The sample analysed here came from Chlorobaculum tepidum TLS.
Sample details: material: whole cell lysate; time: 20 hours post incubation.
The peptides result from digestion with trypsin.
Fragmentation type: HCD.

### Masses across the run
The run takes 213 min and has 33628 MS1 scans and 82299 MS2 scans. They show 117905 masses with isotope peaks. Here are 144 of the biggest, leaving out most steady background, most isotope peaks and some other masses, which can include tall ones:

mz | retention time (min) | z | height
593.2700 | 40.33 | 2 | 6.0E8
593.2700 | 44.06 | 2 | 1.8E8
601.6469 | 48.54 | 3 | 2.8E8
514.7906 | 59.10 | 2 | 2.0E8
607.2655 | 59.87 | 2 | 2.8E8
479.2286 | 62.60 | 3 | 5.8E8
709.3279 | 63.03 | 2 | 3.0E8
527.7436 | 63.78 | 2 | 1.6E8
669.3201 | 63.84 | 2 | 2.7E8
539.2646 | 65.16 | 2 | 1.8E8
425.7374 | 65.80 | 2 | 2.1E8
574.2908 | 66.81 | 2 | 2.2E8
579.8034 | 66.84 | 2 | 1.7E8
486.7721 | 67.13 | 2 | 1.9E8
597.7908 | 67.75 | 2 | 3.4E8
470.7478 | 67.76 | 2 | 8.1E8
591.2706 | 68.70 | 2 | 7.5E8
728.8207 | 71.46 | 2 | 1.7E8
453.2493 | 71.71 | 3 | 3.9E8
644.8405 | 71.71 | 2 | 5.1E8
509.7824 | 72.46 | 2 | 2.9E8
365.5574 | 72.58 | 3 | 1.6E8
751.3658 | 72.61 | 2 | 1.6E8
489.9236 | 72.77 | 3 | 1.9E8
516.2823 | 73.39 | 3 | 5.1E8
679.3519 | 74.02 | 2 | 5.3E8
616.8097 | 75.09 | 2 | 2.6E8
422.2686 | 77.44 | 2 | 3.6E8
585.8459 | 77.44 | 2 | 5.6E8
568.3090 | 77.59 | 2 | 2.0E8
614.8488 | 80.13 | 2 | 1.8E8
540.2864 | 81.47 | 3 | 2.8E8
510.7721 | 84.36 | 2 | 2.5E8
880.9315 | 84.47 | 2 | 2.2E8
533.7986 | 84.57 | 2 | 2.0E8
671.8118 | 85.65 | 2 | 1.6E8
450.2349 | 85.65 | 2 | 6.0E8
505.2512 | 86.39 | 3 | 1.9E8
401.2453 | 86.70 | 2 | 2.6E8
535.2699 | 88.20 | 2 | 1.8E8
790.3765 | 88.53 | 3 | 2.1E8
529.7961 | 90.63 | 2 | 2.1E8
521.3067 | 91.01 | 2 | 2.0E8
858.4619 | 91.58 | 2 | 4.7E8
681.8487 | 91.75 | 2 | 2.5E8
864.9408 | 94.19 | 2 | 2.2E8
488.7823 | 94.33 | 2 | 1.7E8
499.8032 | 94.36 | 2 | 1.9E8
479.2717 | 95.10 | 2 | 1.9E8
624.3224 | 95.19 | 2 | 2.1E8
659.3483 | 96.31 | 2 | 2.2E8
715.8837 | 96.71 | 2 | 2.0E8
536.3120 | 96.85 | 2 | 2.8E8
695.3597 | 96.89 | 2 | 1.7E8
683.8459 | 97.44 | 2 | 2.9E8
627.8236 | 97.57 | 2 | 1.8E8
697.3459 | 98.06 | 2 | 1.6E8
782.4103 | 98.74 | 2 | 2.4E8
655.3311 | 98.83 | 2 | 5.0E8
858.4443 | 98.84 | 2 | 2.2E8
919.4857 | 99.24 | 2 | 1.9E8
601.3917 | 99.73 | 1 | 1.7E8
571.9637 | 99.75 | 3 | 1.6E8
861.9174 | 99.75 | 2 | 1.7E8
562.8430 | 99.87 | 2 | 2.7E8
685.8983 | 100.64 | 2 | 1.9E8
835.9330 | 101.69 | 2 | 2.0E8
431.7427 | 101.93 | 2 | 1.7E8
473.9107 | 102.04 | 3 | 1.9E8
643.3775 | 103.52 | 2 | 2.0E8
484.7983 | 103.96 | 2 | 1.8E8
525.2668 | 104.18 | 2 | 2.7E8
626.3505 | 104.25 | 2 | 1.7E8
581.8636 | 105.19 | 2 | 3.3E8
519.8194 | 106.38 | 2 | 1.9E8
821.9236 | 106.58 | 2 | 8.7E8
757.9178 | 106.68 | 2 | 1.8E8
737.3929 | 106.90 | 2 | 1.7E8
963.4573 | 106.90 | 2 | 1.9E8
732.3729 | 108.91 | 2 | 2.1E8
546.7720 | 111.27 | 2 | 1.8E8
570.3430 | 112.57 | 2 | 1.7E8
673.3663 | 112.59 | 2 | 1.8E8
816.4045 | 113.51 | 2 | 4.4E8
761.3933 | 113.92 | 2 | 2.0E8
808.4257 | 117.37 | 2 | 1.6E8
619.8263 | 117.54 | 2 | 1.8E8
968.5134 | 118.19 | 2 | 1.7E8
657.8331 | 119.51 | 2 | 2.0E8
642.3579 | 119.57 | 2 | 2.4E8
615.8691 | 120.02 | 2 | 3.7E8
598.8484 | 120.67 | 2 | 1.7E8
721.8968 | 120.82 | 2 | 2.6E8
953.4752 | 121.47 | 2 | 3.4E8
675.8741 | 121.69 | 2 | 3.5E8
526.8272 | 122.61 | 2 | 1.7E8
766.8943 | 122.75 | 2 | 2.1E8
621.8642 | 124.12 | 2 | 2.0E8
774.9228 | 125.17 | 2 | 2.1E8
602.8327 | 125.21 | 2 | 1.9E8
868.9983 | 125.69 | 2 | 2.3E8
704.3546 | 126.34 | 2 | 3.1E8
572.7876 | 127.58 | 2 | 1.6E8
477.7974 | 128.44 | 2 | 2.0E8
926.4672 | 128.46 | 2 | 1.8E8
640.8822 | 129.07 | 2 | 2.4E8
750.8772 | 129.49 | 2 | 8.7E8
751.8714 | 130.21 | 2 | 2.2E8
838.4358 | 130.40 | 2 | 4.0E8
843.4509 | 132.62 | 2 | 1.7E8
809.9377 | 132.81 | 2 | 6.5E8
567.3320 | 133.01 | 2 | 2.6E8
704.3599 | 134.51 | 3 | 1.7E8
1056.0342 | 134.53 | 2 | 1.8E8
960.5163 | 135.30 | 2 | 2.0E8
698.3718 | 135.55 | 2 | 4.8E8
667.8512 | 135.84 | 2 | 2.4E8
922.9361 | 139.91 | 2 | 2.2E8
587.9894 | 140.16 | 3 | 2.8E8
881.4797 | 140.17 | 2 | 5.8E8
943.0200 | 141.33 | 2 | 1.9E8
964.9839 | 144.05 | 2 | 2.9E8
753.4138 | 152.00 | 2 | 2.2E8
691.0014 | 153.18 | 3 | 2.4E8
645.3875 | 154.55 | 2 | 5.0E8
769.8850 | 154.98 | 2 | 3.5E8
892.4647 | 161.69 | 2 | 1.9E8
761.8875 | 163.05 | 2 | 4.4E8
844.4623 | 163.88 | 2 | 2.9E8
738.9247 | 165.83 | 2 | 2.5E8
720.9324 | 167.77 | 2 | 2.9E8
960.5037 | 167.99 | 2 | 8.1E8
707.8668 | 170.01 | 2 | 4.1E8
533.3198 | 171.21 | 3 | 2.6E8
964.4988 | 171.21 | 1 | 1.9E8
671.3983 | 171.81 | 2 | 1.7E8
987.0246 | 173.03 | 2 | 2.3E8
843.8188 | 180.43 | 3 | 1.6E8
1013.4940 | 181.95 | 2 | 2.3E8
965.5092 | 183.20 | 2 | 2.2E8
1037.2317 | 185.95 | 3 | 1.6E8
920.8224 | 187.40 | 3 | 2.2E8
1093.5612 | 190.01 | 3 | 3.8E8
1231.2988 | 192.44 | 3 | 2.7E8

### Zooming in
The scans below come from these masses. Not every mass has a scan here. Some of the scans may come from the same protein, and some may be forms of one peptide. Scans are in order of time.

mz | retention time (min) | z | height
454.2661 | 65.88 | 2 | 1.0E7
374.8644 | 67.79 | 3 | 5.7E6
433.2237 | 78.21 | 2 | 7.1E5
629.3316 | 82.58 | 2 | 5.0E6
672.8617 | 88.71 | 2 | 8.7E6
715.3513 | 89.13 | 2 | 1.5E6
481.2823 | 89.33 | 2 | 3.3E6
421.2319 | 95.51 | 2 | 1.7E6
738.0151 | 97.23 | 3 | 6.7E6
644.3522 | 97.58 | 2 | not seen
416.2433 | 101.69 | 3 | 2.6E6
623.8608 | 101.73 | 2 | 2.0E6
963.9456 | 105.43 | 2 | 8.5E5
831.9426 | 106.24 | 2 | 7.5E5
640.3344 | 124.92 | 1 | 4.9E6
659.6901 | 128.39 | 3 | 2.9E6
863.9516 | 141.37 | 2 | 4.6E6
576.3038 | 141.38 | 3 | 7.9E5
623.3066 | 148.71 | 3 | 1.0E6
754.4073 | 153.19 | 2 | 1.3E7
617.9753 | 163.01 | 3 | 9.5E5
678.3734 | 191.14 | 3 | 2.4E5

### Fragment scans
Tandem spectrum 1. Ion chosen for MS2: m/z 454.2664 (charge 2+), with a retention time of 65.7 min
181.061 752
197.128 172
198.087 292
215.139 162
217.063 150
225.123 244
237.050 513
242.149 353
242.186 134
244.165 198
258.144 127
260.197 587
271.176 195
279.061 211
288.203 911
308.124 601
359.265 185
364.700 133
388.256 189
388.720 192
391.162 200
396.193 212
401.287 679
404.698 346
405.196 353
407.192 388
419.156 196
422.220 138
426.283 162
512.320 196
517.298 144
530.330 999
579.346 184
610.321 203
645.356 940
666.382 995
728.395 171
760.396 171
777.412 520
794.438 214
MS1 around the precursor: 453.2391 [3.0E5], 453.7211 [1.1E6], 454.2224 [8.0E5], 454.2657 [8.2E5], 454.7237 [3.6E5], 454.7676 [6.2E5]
Annotated peaks:
- 666.382: y6
- 308.124: int SGY
- 260.197: y2
- 777.412: y7-NH3
- 407.192: int SGYV
- 242.149: b2
- 225.123: b2-NH3
- 794.438: y7
- 388.720: y7-H2O^2
- 359.265: y3
- 579.346: y5
- 242.186: y2-H2O
Suggested sequence: IQSGYVLK
Posterior probability: 0.99
Other contenders: none in contention
Protein: Chaperonin, 10 kDa (groES-2, Q8KEW3)

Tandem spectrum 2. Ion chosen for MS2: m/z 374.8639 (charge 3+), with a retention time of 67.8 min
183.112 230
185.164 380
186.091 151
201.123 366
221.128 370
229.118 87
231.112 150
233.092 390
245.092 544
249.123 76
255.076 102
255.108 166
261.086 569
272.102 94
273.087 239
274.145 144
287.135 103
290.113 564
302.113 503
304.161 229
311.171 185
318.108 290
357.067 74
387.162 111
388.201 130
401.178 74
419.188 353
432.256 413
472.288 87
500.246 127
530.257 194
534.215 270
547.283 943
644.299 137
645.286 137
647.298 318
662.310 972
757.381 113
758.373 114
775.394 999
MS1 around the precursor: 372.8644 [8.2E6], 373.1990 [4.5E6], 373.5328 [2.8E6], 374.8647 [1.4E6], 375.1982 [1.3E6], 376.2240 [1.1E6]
Annotated peaks:
- 775.394: y6
- 662.310: y5
- 547.283: y4
- 432.256: y3
- 221.128: a2
- 201.123: int TV
- 183.112: int TV-H2O
- 530.257: y4-NH3
- 231.112: b2-H2O
- 274.145: y4^2
- 644.299: y5-H2O
- 645.286: y5-NH3
- 388.201: y6^2
- 500.246: int LDDR
- 758.373: y6-NH3
- 757.381: y6-H2O
- 387.162: int DDR
- 229.118: int LD
- 249.123: b2
- 401.178: int DRE
Suggested sequence: FTVLDDREK
Posterior probability: 0.99
Other contenders: none in contention
Protein: Nitroreductase family protein (CT1150, Q8KDA4)

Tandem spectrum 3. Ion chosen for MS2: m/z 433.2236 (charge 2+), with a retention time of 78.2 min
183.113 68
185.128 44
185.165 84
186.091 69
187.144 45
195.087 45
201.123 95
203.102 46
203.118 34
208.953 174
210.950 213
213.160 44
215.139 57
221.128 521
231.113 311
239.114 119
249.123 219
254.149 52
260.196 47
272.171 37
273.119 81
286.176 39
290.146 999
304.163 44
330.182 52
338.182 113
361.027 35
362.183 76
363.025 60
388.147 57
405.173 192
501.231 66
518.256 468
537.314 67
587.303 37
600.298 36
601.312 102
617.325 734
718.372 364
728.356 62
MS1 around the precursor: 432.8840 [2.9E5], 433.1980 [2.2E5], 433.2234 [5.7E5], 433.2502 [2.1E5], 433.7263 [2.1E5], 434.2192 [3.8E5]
Against scan 2, the neutral mass is about 257.14 Da lighter. Shared peaks include scan 2's b2. Shifted by that mass: scan 2's y4 to 290.146 (y2 here), y5 to 405.173 (y3 here), y6 to 518.256 (y4 here).
Annotated peaks:
- 290.146: y2
- 617.325: y5
- 221.128: a2
- 518.256: y4
- 718.372: y6
- 231.113: b2-H2O
- 249.123: b2
- 405.173: y3
- 201.123: int TV
- 185.165: int VL-CO
- 273.119: y2-NH3
- 183.113: int TV-H2O
- 501.231: y4-NH3
- 388.147: y3-NH3
- 330.182: b3-H2O
- 213.160: int VL
- 600.298: y5-NH3
Suggested sequence: FTVLDDR
Posterior probability: 0.99
Other contenders: none in contention
Protein: Nitroreductase family protein (CT1150, Q8KDA4)

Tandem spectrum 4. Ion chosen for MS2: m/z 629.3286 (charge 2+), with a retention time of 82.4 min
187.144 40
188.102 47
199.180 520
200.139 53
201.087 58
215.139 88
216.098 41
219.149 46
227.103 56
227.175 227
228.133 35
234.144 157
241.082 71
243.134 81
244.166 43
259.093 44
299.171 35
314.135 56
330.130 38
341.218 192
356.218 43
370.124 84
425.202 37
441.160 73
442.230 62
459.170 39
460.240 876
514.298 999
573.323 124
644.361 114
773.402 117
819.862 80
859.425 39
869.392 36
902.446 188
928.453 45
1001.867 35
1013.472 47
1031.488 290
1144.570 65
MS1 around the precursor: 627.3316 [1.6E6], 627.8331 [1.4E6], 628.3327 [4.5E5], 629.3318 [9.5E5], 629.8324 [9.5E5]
Annotated peaks:
- 460.240: y4
- 199.180: a2
- 1031.488: y9
- 227.175: b2
- 902.446: y8
- 234.144: y2
- 573.323: y5
- 773.402: y7
- 644.361: y6
- 215.139: int LE-CO
- 243.134: int LE
- 241.082: int EE-H2O
- 1144.570: y10
- 442.230: y4-H2O
- 201.087: int EA
- 314.135: int PES
- 227.103: int PE
- 1013.472: y9-H2O
- 259.093: int EE
- 356.218: b3
- 459.170: int EEEA
- 330.130: int EEA
Suggested sequence: LLEEEALPESK
Posterior probability: 0.90
Other contenders: none in contention
Protein: Nitroreductase family protein (CT1150, Q8KDA4)

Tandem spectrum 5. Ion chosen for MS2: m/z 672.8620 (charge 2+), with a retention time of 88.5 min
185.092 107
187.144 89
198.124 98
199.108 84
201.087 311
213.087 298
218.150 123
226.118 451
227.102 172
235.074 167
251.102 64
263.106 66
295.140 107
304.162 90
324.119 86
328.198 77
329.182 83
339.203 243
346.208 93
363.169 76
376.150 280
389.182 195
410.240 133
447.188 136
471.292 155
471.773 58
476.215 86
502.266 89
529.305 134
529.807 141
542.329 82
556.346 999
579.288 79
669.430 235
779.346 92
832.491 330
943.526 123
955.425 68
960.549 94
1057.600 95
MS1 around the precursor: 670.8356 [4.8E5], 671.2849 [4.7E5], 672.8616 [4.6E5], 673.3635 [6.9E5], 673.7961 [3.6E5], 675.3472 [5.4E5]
Annotated peaks:
- 556.346: y5
- 226.118: int PQ
- 832.491: y7
- 201.087: b2
- 339.203: int PLQ
- 669.430: y6
- 389.182: int PQY
- 529.807: y9^2 13C
- 529.305: y9^2
- 410.240: int PLQA
- 943.526: y8-NH3
- 218.150: y2
- 185.092: int SP
- 198.124: int PQ-CO
- 1057.600: y9
- 960.549: y8
- 346.208: y3
- 502.266: int PQYI
- 476.215: int SPQY
- 329.182: y3-NH3
- 328.198: y3-H2O
Suggested sequence: AESPQYIPLQAK
Posterior probability: 0.99
Other contenders: none in contention
Protein: Chaperonin, 10 kDa (groES-2, Q8KEW3)

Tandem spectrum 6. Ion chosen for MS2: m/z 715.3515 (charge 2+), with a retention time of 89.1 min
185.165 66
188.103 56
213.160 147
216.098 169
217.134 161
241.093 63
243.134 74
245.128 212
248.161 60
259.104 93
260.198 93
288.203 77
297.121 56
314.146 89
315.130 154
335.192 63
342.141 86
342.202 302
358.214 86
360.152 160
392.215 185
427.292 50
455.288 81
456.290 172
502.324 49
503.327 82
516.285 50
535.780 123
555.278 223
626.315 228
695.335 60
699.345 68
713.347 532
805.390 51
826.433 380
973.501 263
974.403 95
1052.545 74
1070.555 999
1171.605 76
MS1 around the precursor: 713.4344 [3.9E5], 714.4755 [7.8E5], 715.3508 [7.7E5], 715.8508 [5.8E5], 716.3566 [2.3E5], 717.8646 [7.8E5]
Annotated peaks:
- 1070.555: y10
- 713.347: y7
- 826.433: y8
- 973.501: y9
- 626.315: y6
- 555.278: y5
- 245.128: int PF
- 392.215: y4
- 216.098: int NT
- 217.134: int PF-CO
- 360.152: b4
- 535.780: y10^2
- 259.104: b3
- 358.214: int PFI
- 342.141: b4-H2O
- 1171.605: y11
- 1052.545: y10-H2O
- 699.345: b7-H2O
- 335.192: y3
- 241.093: b3-H2O
- 695.335: y7-H2O
- 248.161: y2
- 188.103: int NT-CO
- 516.285: int PFISA
Suggested sequence: GSNTPFISAYGSTK
Posterior probability: 0.99
Other contenders: none in contention
Protein: Oxidoreductase, short chain dehydrogenase/reductase family (CT1771, Q8KBL5)

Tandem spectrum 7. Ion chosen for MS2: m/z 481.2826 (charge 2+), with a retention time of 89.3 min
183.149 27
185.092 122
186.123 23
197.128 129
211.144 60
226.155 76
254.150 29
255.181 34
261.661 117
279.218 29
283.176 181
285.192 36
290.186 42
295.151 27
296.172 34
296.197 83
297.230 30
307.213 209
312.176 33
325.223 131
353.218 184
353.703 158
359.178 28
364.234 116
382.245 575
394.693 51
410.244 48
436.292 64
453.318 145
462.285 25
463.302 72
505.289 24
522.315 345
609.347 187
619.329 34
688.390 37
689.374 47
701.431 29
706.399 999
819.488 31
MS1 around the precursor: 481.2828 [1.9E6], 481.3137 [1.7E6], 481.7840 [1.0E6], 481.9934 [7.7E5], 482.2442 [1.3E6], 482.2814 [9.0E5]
Annotated peaks:
- 706.399: y5
- 353.703: y5^2
- 689.374: y5-NH3
- 688.390: b6
Suggested sequence: AIAREFVR
Posterior probability: 0.75
Other contenders: none in contention
Protein: Oxidoreductase, short chain dehydrogenase/reductase family (CT1771, Q8KBL5), if the peptide is right

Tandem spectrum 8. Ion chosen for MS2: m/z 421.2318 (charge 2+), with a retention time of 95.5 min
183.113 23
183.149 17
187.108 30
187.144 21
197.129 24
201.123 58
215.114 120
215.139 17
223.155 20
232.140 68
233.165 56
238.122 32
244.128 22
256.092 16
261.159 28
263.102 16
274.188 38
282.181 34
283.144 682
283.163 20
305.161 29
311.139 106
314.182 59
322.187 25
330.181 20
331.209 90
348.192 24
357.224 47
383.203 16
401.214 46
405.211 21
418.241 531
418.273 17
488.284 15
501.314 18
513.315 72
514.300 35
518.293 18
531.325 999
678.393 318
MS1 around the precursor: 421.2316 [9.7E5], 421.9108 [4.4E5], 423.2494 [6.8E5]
Annotated peaks:
- 531.325: y5
- 283.144: a2
- 418.241: y4
- 678.393: y6
- 215.114: y2-NH3
- 311.139: b2
- 331.209: y3
- 513.315: y5-H2O
- 232.140: y2
- 314.182: y3-NH3
- 201.123: int LS
- 233.165: int FL-CO
- 401.214: y4-NH3
- 514.300: y5-NH3
- 187.108: int SV
- 261.159: int FL
- 348.192: int FLS
- 183.113: int LS-H2O
- 244.128: int SVG
- 330.181: int FLS-H2O
Suggested sequence: YFLSVGR
Posterior probability: 0.99
Other contenders: none in contention
Protein: Oxidoreductase, short chain dehydrogenase/reductase family (CT1771, Q8KBL5)

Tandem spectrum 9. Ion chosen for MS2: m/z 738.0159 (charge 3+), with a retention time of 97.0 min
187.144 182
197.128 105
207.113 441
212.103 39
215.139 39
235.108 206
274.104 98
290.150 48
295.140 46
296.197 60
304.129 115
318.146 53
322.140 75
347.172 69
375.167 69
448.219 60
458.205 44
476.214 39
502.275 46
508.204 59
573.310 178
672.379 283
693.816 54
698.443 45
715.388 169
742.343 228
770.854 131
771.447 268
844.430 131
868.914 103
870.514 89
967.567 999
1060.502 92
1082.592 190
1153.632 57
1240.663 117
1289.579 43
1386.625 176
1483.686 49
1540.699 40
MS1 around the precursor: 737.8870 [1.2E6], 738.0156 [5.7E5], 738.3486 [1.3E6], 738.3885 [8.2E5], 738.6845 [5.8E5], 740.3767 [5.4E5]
Annotated peaks:
- 742.343: y12^2
- 1386.625: y11
- 715.388: y5
- 770.854: y13^2
- 844.430: y6
- 868.914: y15^2
- 1060.502: y8
- 375.167: int GPGY
- 448.219: a5
- 693.816: y11^2
- 318.146: int PGY
- 1483.686: y12
- 295.140: b4-H2O
- 458.205: b5-H2O
- 1289.579: y10
- 1540.699: y13
- 212.103: int GPG
- 476.214: b5
Suggested sequence: TGPGYPVGPPNDTDEPWKER
Posterior probability: 0.90
Other contenders: none in contention
Protein: Chaperonin, 10 kDa (groES-2, Q8KEW3)
Likely also present: SFSADPVVVAQQAR, charge 2, m/z 737.89; its peaks: b2 235.108, b3 322.140, y4 502.275, b5 508.204, y5 573.310, y6 672.379, y7 771.447, y8 870.514, y9 967.567, y10 1082.592, y11 1153.632, y12 1240.663

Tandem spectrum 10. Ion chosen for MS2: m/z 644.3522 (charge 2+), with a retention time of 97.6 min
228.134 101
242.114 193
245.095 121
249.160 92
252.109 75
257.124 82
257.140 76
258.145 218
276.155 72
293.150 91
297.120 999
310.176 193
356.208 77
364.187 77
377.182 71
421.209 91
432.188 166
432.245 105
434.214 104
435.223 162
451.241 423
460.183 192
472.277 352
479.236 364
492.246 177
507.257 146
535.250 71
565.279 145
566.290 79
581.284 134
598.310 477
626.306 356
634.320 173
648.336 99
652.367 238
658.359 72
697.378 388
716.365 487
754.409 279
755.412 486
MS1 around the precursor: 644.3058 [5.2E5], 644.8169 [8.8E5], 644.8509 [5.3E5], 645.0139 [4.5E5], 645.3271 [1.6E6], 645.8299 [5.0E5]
Annotated peaks:
- 754.409: y7
- 258.145: b3
- 421.209: b4
- 276.155: y2
Suggested sequence: SGIYLPPGVQEK
Posterior probability: 0.90
Other contenders: none in contention
Protein: Chaperonin, 10 kDa (groES-2, Q8KEW3)

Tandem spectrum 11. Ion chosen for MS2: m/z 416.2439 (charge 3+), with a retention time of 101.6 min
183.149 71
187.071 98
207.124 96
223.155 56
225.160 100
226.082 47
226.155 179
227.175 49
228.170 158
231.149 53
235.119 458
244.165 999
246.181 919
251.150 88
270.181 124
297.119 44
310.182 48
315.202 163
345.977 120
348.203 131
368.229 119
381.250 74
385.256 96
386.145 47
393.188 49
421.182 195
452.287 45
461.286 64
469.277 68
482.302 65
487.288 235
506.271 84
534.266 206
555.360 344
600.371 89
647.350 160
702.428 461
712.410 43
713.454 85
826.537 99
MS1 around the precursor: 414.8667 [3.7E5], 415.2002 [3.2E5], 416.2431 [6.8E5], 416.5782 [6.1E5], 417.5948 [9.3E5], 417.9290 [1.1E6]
Annotated peaks:
- 244.165: y2
- 487.288: y5
- 534.266: b5
- 421.182: b4
- 226.155: y2-H2O
- 315.202: y3
- 647.350: b6
- 348.203: int PHL
- 826.537: y8
- 187.071: b2
- 600.371: y6
- 713.454: y7
- 506.271: a5
- 469.277: y5-H2O
- 482.302: y9^2
- 461.286: int PHLL
- 393.188: a4
Suggested sequence: DAPHLLIATAPK
Posterior probability: 0.99
Other contenders: none in contention
Protein: Nitroreductase family protein (CT1150, Q8KDA4)

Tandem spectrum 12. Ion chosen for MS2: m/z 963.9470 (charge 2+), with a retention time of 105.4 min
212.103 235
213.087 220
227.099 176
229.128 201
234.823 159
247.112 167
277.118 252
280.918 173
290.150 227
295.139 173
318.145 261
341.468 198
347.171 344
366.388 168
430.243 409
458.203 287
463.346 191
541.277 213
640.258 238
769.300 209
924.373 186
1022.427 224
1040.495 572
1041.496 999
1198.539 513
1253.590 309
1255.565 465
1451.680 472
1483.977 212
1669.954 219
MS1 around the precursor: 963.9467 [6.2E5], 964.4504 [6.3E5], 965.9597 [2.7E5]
Relative to scan 9, this peptide measures about 285.15 Da lighter. Shifted by that mass: that scan's y5 to 430.243 (y3 here), y12 to 1198.539 (y10 here), y13 to 1255.565 (y11 here).
Annotated peaks:
- 1198.539: y10
- 1451.680: y13
- 1255.565: y11
- 430.243: y3
- 1253.590: b13
- 458.203: b5-H2O
- 318.145: int PGY
- 640.258: int PPNDTD
- 212.103: int GPG
- 541.277: y4-H2O
- 295.139: b4-H2O
Suggested sequence: TGPGYPVGPPNDTDEPWK
Posterior probability: 0.90
Other contenders: none in contention
Protein: Chaperonin, 10 kDa (groES-2, Q8KEW3)

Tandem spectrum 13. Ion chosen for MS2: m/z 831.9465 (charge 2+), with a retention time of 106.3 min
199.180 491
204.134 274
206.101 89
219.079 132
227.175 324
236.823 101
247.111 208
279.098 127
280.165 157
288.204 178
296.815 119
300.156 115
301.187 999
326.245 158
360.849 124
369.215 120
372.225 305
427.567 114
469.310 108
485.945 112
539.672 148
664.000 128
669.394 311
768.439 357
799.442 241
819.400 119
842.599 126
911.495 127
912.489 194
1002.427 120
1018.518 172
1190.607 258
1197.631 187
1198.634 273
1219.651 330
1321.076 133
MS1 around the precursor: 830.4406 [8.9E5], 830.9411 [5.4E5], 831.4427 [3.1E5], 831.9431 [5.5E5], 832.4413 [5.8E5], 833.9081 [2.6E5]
Annotated peaks:
- 301.187: y3
- 199.180: a2
- 227.175: b2
- 669.394: y7
- 372.225: y4
- 204.134: y2
- 1190.607: y12
- 247.111: int VM[Oxidation]
- 1018.518: y10
- 326.245: b3
- 219.079: int M[Oxidation]A
- 369.215: int PSIA
Suggested sequence: IIVM[Oxidation]ATGEYPSIAPGK
Posterior probability: 0.90
Other contenders: none in contention
Protein: Nitroreductase family protein (CT1150, Q8KDA4)

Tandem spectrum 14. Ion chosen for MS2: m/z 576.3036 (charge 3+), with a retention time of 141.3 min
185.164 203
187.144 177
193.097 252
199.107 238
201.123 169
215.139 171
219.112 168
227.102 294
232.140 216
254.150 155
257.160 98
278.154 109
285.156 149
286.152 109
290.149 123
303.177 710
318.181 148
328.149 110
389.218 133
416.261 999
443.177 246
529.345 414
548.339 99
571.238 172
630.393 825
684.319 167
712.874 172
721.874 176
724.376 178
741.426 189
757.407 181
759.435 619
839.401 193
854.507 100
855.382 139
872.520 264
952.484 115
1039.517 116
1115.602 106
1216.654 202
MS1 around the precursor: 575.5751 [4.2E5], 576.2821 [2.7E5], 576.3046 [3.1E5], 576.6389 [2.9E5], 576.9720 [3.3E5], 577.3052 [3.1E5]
Annotated peaks:
- 416.261: y4
- 630.393: y6
- 303.177: y3
- 759.435: y7
- 529.345: y5
- 227.102: int PE
- 872.520: y8
- 443.177: int PETD
- 199.107: int PE-CO
- 232.140: y2
- 1216.654: y11
- 741.426: y7-H2O
- 187.144: int TL-CO
- 721.874: y13^2
- 571.238: int PETDQ
- 712.874: y13-H2O^2
- 215.139: int TL
- 684.319: int PETDQL
- 285.156: b3
- 855.382: b8
- 328.149: int PET
- 286.152: y3-NH3
- 1115.602: y10
- 854.507: y8-H2O
- 257.160: a3
Suggested sequence: GNLPETDQLETLIAGR
Posterior probability: 0.99
Other contenders: none in contention
Protein: Nitroreductase family protein (CT1150, Q8KDA4)
Likely also present: LSIDFSFPAR, charge 2, m/z 576.81; its peaks: b2 201.123, y6 724.376, y7 839.401, y8 952.484, y9 1039.517

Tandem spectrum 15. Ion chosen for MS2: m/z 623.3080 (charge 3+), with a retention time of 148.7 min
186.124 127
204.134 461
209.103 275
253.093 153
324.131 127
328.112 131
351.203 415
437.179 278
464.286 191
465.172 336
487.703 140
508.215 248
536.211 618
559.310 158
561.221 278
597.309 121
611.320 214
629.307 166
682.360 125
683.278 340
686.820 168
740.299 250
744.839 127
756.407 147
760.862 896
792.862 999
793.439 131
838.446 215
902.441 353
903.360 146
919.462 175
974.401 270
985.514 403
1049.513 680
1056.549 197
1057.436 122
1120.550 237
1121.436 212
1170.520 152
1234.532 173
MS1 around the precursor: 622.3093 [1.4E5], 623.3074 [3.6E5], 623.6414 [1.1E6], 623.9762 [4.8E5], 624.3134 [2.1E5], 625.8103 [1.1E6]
Annotated peaks:
- 792.862: y14^2
- 760.862: y14-CH4SO^2
- 1049.513: y9
- 536.211: int PDDHA
- 204.134: y2
- 351.203: y3
- 985.514: y9-CH4SO
- 902.441: y8
- 683.278: int PDDHAF
- 465.172: int PDDH
- 1120.550: y10
- 838.446: y8-CH4SO
- 611.320: y5
- 1056.549: y10-CH4SO
- 464.286: y4
- 686.820: y12^2
- 328.112: int PDD
- 186.124: y2-H2O
- 324.131: int DHA
- 682.360: y6
Suggested sequence: LGIPDDHAFGYAM[Oxidation]LFGK
Posterior probability: 0.99
Other contenders: none in contention
Protein: Nitroreductase family protein (CT1150, Q8KDA4)

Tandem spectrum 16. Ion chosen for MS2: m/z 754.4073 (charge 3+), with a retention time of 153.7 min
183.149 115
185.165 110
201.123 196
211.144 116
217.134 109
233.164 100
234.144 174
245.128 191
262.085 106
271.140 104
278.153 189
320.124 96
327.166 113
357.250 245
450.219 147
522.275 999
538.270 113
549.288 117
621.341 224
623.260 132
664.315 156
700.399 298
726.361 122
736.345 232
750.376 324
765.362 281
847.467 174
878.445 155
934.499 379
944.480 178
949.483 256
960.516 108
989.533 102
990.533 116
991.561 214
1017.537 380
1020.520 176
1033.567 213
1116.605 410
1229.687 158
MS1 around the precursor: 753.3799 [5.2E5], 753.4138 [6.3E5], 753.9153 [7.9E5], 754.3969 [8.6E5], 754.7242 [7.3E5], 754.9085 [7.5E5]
Annotated peaks:
- 700.399: y13^2
- 949.483: b18-H2O^2
- 201.123: b2
- 1229.687: y11
Suggested sequence: SLDETTKSGIYLPPGVQEKAK
Posterior probability: 0.45
Other contenders: none in contention
Protein: Chaperonin, 10 kDa (groES-2, Q8KEW3), if the peptide is right

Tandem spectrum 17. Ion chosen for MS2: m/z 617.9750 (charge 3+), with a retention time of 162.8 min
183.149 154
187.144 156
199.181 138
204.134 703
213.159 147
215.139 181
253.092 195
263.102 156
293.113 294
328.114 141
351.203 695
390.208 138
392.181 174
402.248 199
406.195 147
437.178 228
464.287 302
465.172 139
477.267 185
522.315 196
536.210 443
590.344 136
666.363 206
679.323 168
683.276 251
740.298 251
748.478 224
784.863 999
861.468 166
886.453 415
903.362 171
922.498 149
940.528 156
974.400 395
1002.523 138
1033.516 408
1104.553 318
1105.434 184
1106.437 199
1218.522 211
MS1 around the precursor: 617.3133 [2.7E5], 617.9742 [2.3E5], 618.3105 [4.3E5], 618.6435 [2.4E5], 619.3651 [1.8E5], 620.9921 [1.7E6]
Relative to scan 15, this peptide measures about 16.00 Da lighter. Recurring here: that scan's y2, y3 and y4. Moved by the same mass, divided by the ion's charge: that scan's y6 to 666.363, y8 to 886.453, y9 to 1033.516, y10 to 1104.553, y14^2 to 784.863.
Annotated peaks:
- 784.863: y14^2
- 204.134: y2
- 351.203: y3
- 536.210: int PDDHA
- 886.453: y8
- 1033.516: y9
- 1104.553: y10
- 464.287: y4
- 683.276: int PDDHAF
- 666.363: y6
- 328.114: int PDD
- 465.172: int PDDH
Suggested sequence: LGIPDDHAFGYAMLFGK
Posterior probability: 0.99
Other contenders: none in contention
Protein: Nitroreductase family protein (CT1150, Q8KDA4)

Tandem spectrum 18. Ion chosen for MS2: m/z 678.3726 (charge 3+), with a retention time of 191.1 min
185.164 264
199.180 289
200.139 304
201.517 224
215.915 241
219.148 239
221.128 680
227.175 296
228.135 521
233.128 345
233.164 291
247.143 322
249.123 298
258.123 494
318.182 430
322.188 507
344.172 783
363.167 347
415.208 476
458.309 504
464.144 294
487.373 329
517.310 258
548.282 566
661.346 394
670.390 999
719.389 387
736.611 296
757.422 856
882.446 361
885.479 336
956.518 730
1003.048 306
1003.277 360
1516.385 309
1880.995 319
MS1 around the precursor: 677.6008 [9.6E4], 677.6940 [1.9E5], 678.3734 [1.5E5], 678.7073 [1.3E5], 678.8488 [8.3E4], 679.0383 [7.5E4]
Annotated peaks:
- 670.390: y6
- 757.422: y7
- 956.518: y9
- 221.128: a2
- 458.309: y4
- 363.167: b3
- 885.479: y8
- 249.123: b2
Suggested sequence: TFNIILDIFAQSPDLAVR
Posterior probability: 0.90
Other contenders: none in contention
Protein: Oxidoreductase, short chain dehydrogenase/reductase family (CT1771, Q8KBL5)

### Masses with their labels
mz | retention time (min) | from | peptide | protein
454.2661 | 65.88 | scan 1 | IQSGYVLK | groES-2
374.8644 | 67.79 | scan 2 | FTVLDDREK | Nitroreductase family protein (Q8KDA4)
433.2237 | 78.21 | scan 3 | FTVLDDR | Nitroreductase family protein (Q8KDA4)
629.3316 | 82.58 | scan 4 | LLEEEALPESK | Nitroreductase family protein (Q8KDA4)
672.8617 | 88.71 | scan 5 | AESPQYIPLQAK | groES-2
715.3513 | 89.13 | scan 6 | GSNTPFISAYGSTK | Oxidoreductase, short chain dehydrogenase/reductase family (Q8KBL5)
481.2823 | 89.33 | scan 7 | AIAREFVR (uncertain) | Oxidoreductase, short chain dehydrogenase/reductase family (Q8KBL5), if the peptide is right
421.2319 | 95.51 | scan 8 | YFLSVGR | Oxidoreductase, short chain dehydrogenase/reductase family (Q8KBL5)
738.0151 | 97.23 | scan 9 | TGPGYPVGPPNDTDEPWKER | groES-2
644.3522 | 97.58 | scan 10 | SGIYLPPGVQEK | groES-2
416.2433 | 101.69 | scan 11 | DAPHLLIATAPK | Nitroreductase family protein (Q8KDA4)
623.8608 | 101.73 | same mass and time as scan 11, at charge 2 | DAPHLLIATAPK | Nitroreductase family protein (Q8KDA4)
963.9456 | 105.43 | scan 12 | TGPGYPVGPPNDTDEPWK | groES-2
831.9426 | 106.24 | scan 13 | IIVM[Oxidation]ATGEYPSIAPGK | Nitroreductase family protein (Q8KDA4)
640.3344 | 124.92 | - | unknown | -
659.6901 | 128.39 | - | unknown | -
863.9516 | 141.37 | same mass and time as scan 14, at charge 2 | GNLPETDQLETLIAGR | Nitroreductase family protein (Q8KDA4)
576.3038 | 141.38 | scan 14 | GNLPETDQLETLIAGR | Nitroreductase family protein (Q8KDA4)
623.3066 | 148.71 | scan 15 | LGIPDDHAFGYAM[Oxidation]LFGK | Nitroreductase family protein (Q8KDA4)
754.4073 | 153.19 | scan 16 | SLDETTKSGIYLPPGVQEKAK (only a guess) | groES-2, if the peptide is right
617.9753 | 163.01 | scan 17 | LGIPDDHAFGYAMLFGK | Nitroreductase family protein (Q8KDA4)
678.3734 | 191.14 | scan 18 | TFNIILDIFAQSPDLAVR | Oxidoreductase, short chain dehydrogenase/reductase family (Q8KBL5)

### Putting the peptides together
- Scans 1, 5, 9, 10 and 12: 5 peptides of Chaperonin, 10 kDa (groES-2, Q8KEW3). These scans cover residues 33-44 and 47-86 of its 131 residues. Scan 16 may belong here too.
- Scans 2, 3, 4, 11, 13, 14, 15 and 17: 7 peptides of Nitroreductase family protein (CT1150, Q8KDA4). These scans cover residues 25-40, 74-89, 126-134, 149-159, 180-191 and 239-255 of its 275 residues.
- Scans 6, 8 and 18: 3 peptides of Oxidoreductase, short chain dehydrogenase/reductase family (CT1771, Q8KBL5). These scans cover residues 127-133, 148-161 and 210-227 of its 274 residues. Scan 7 may belong here too.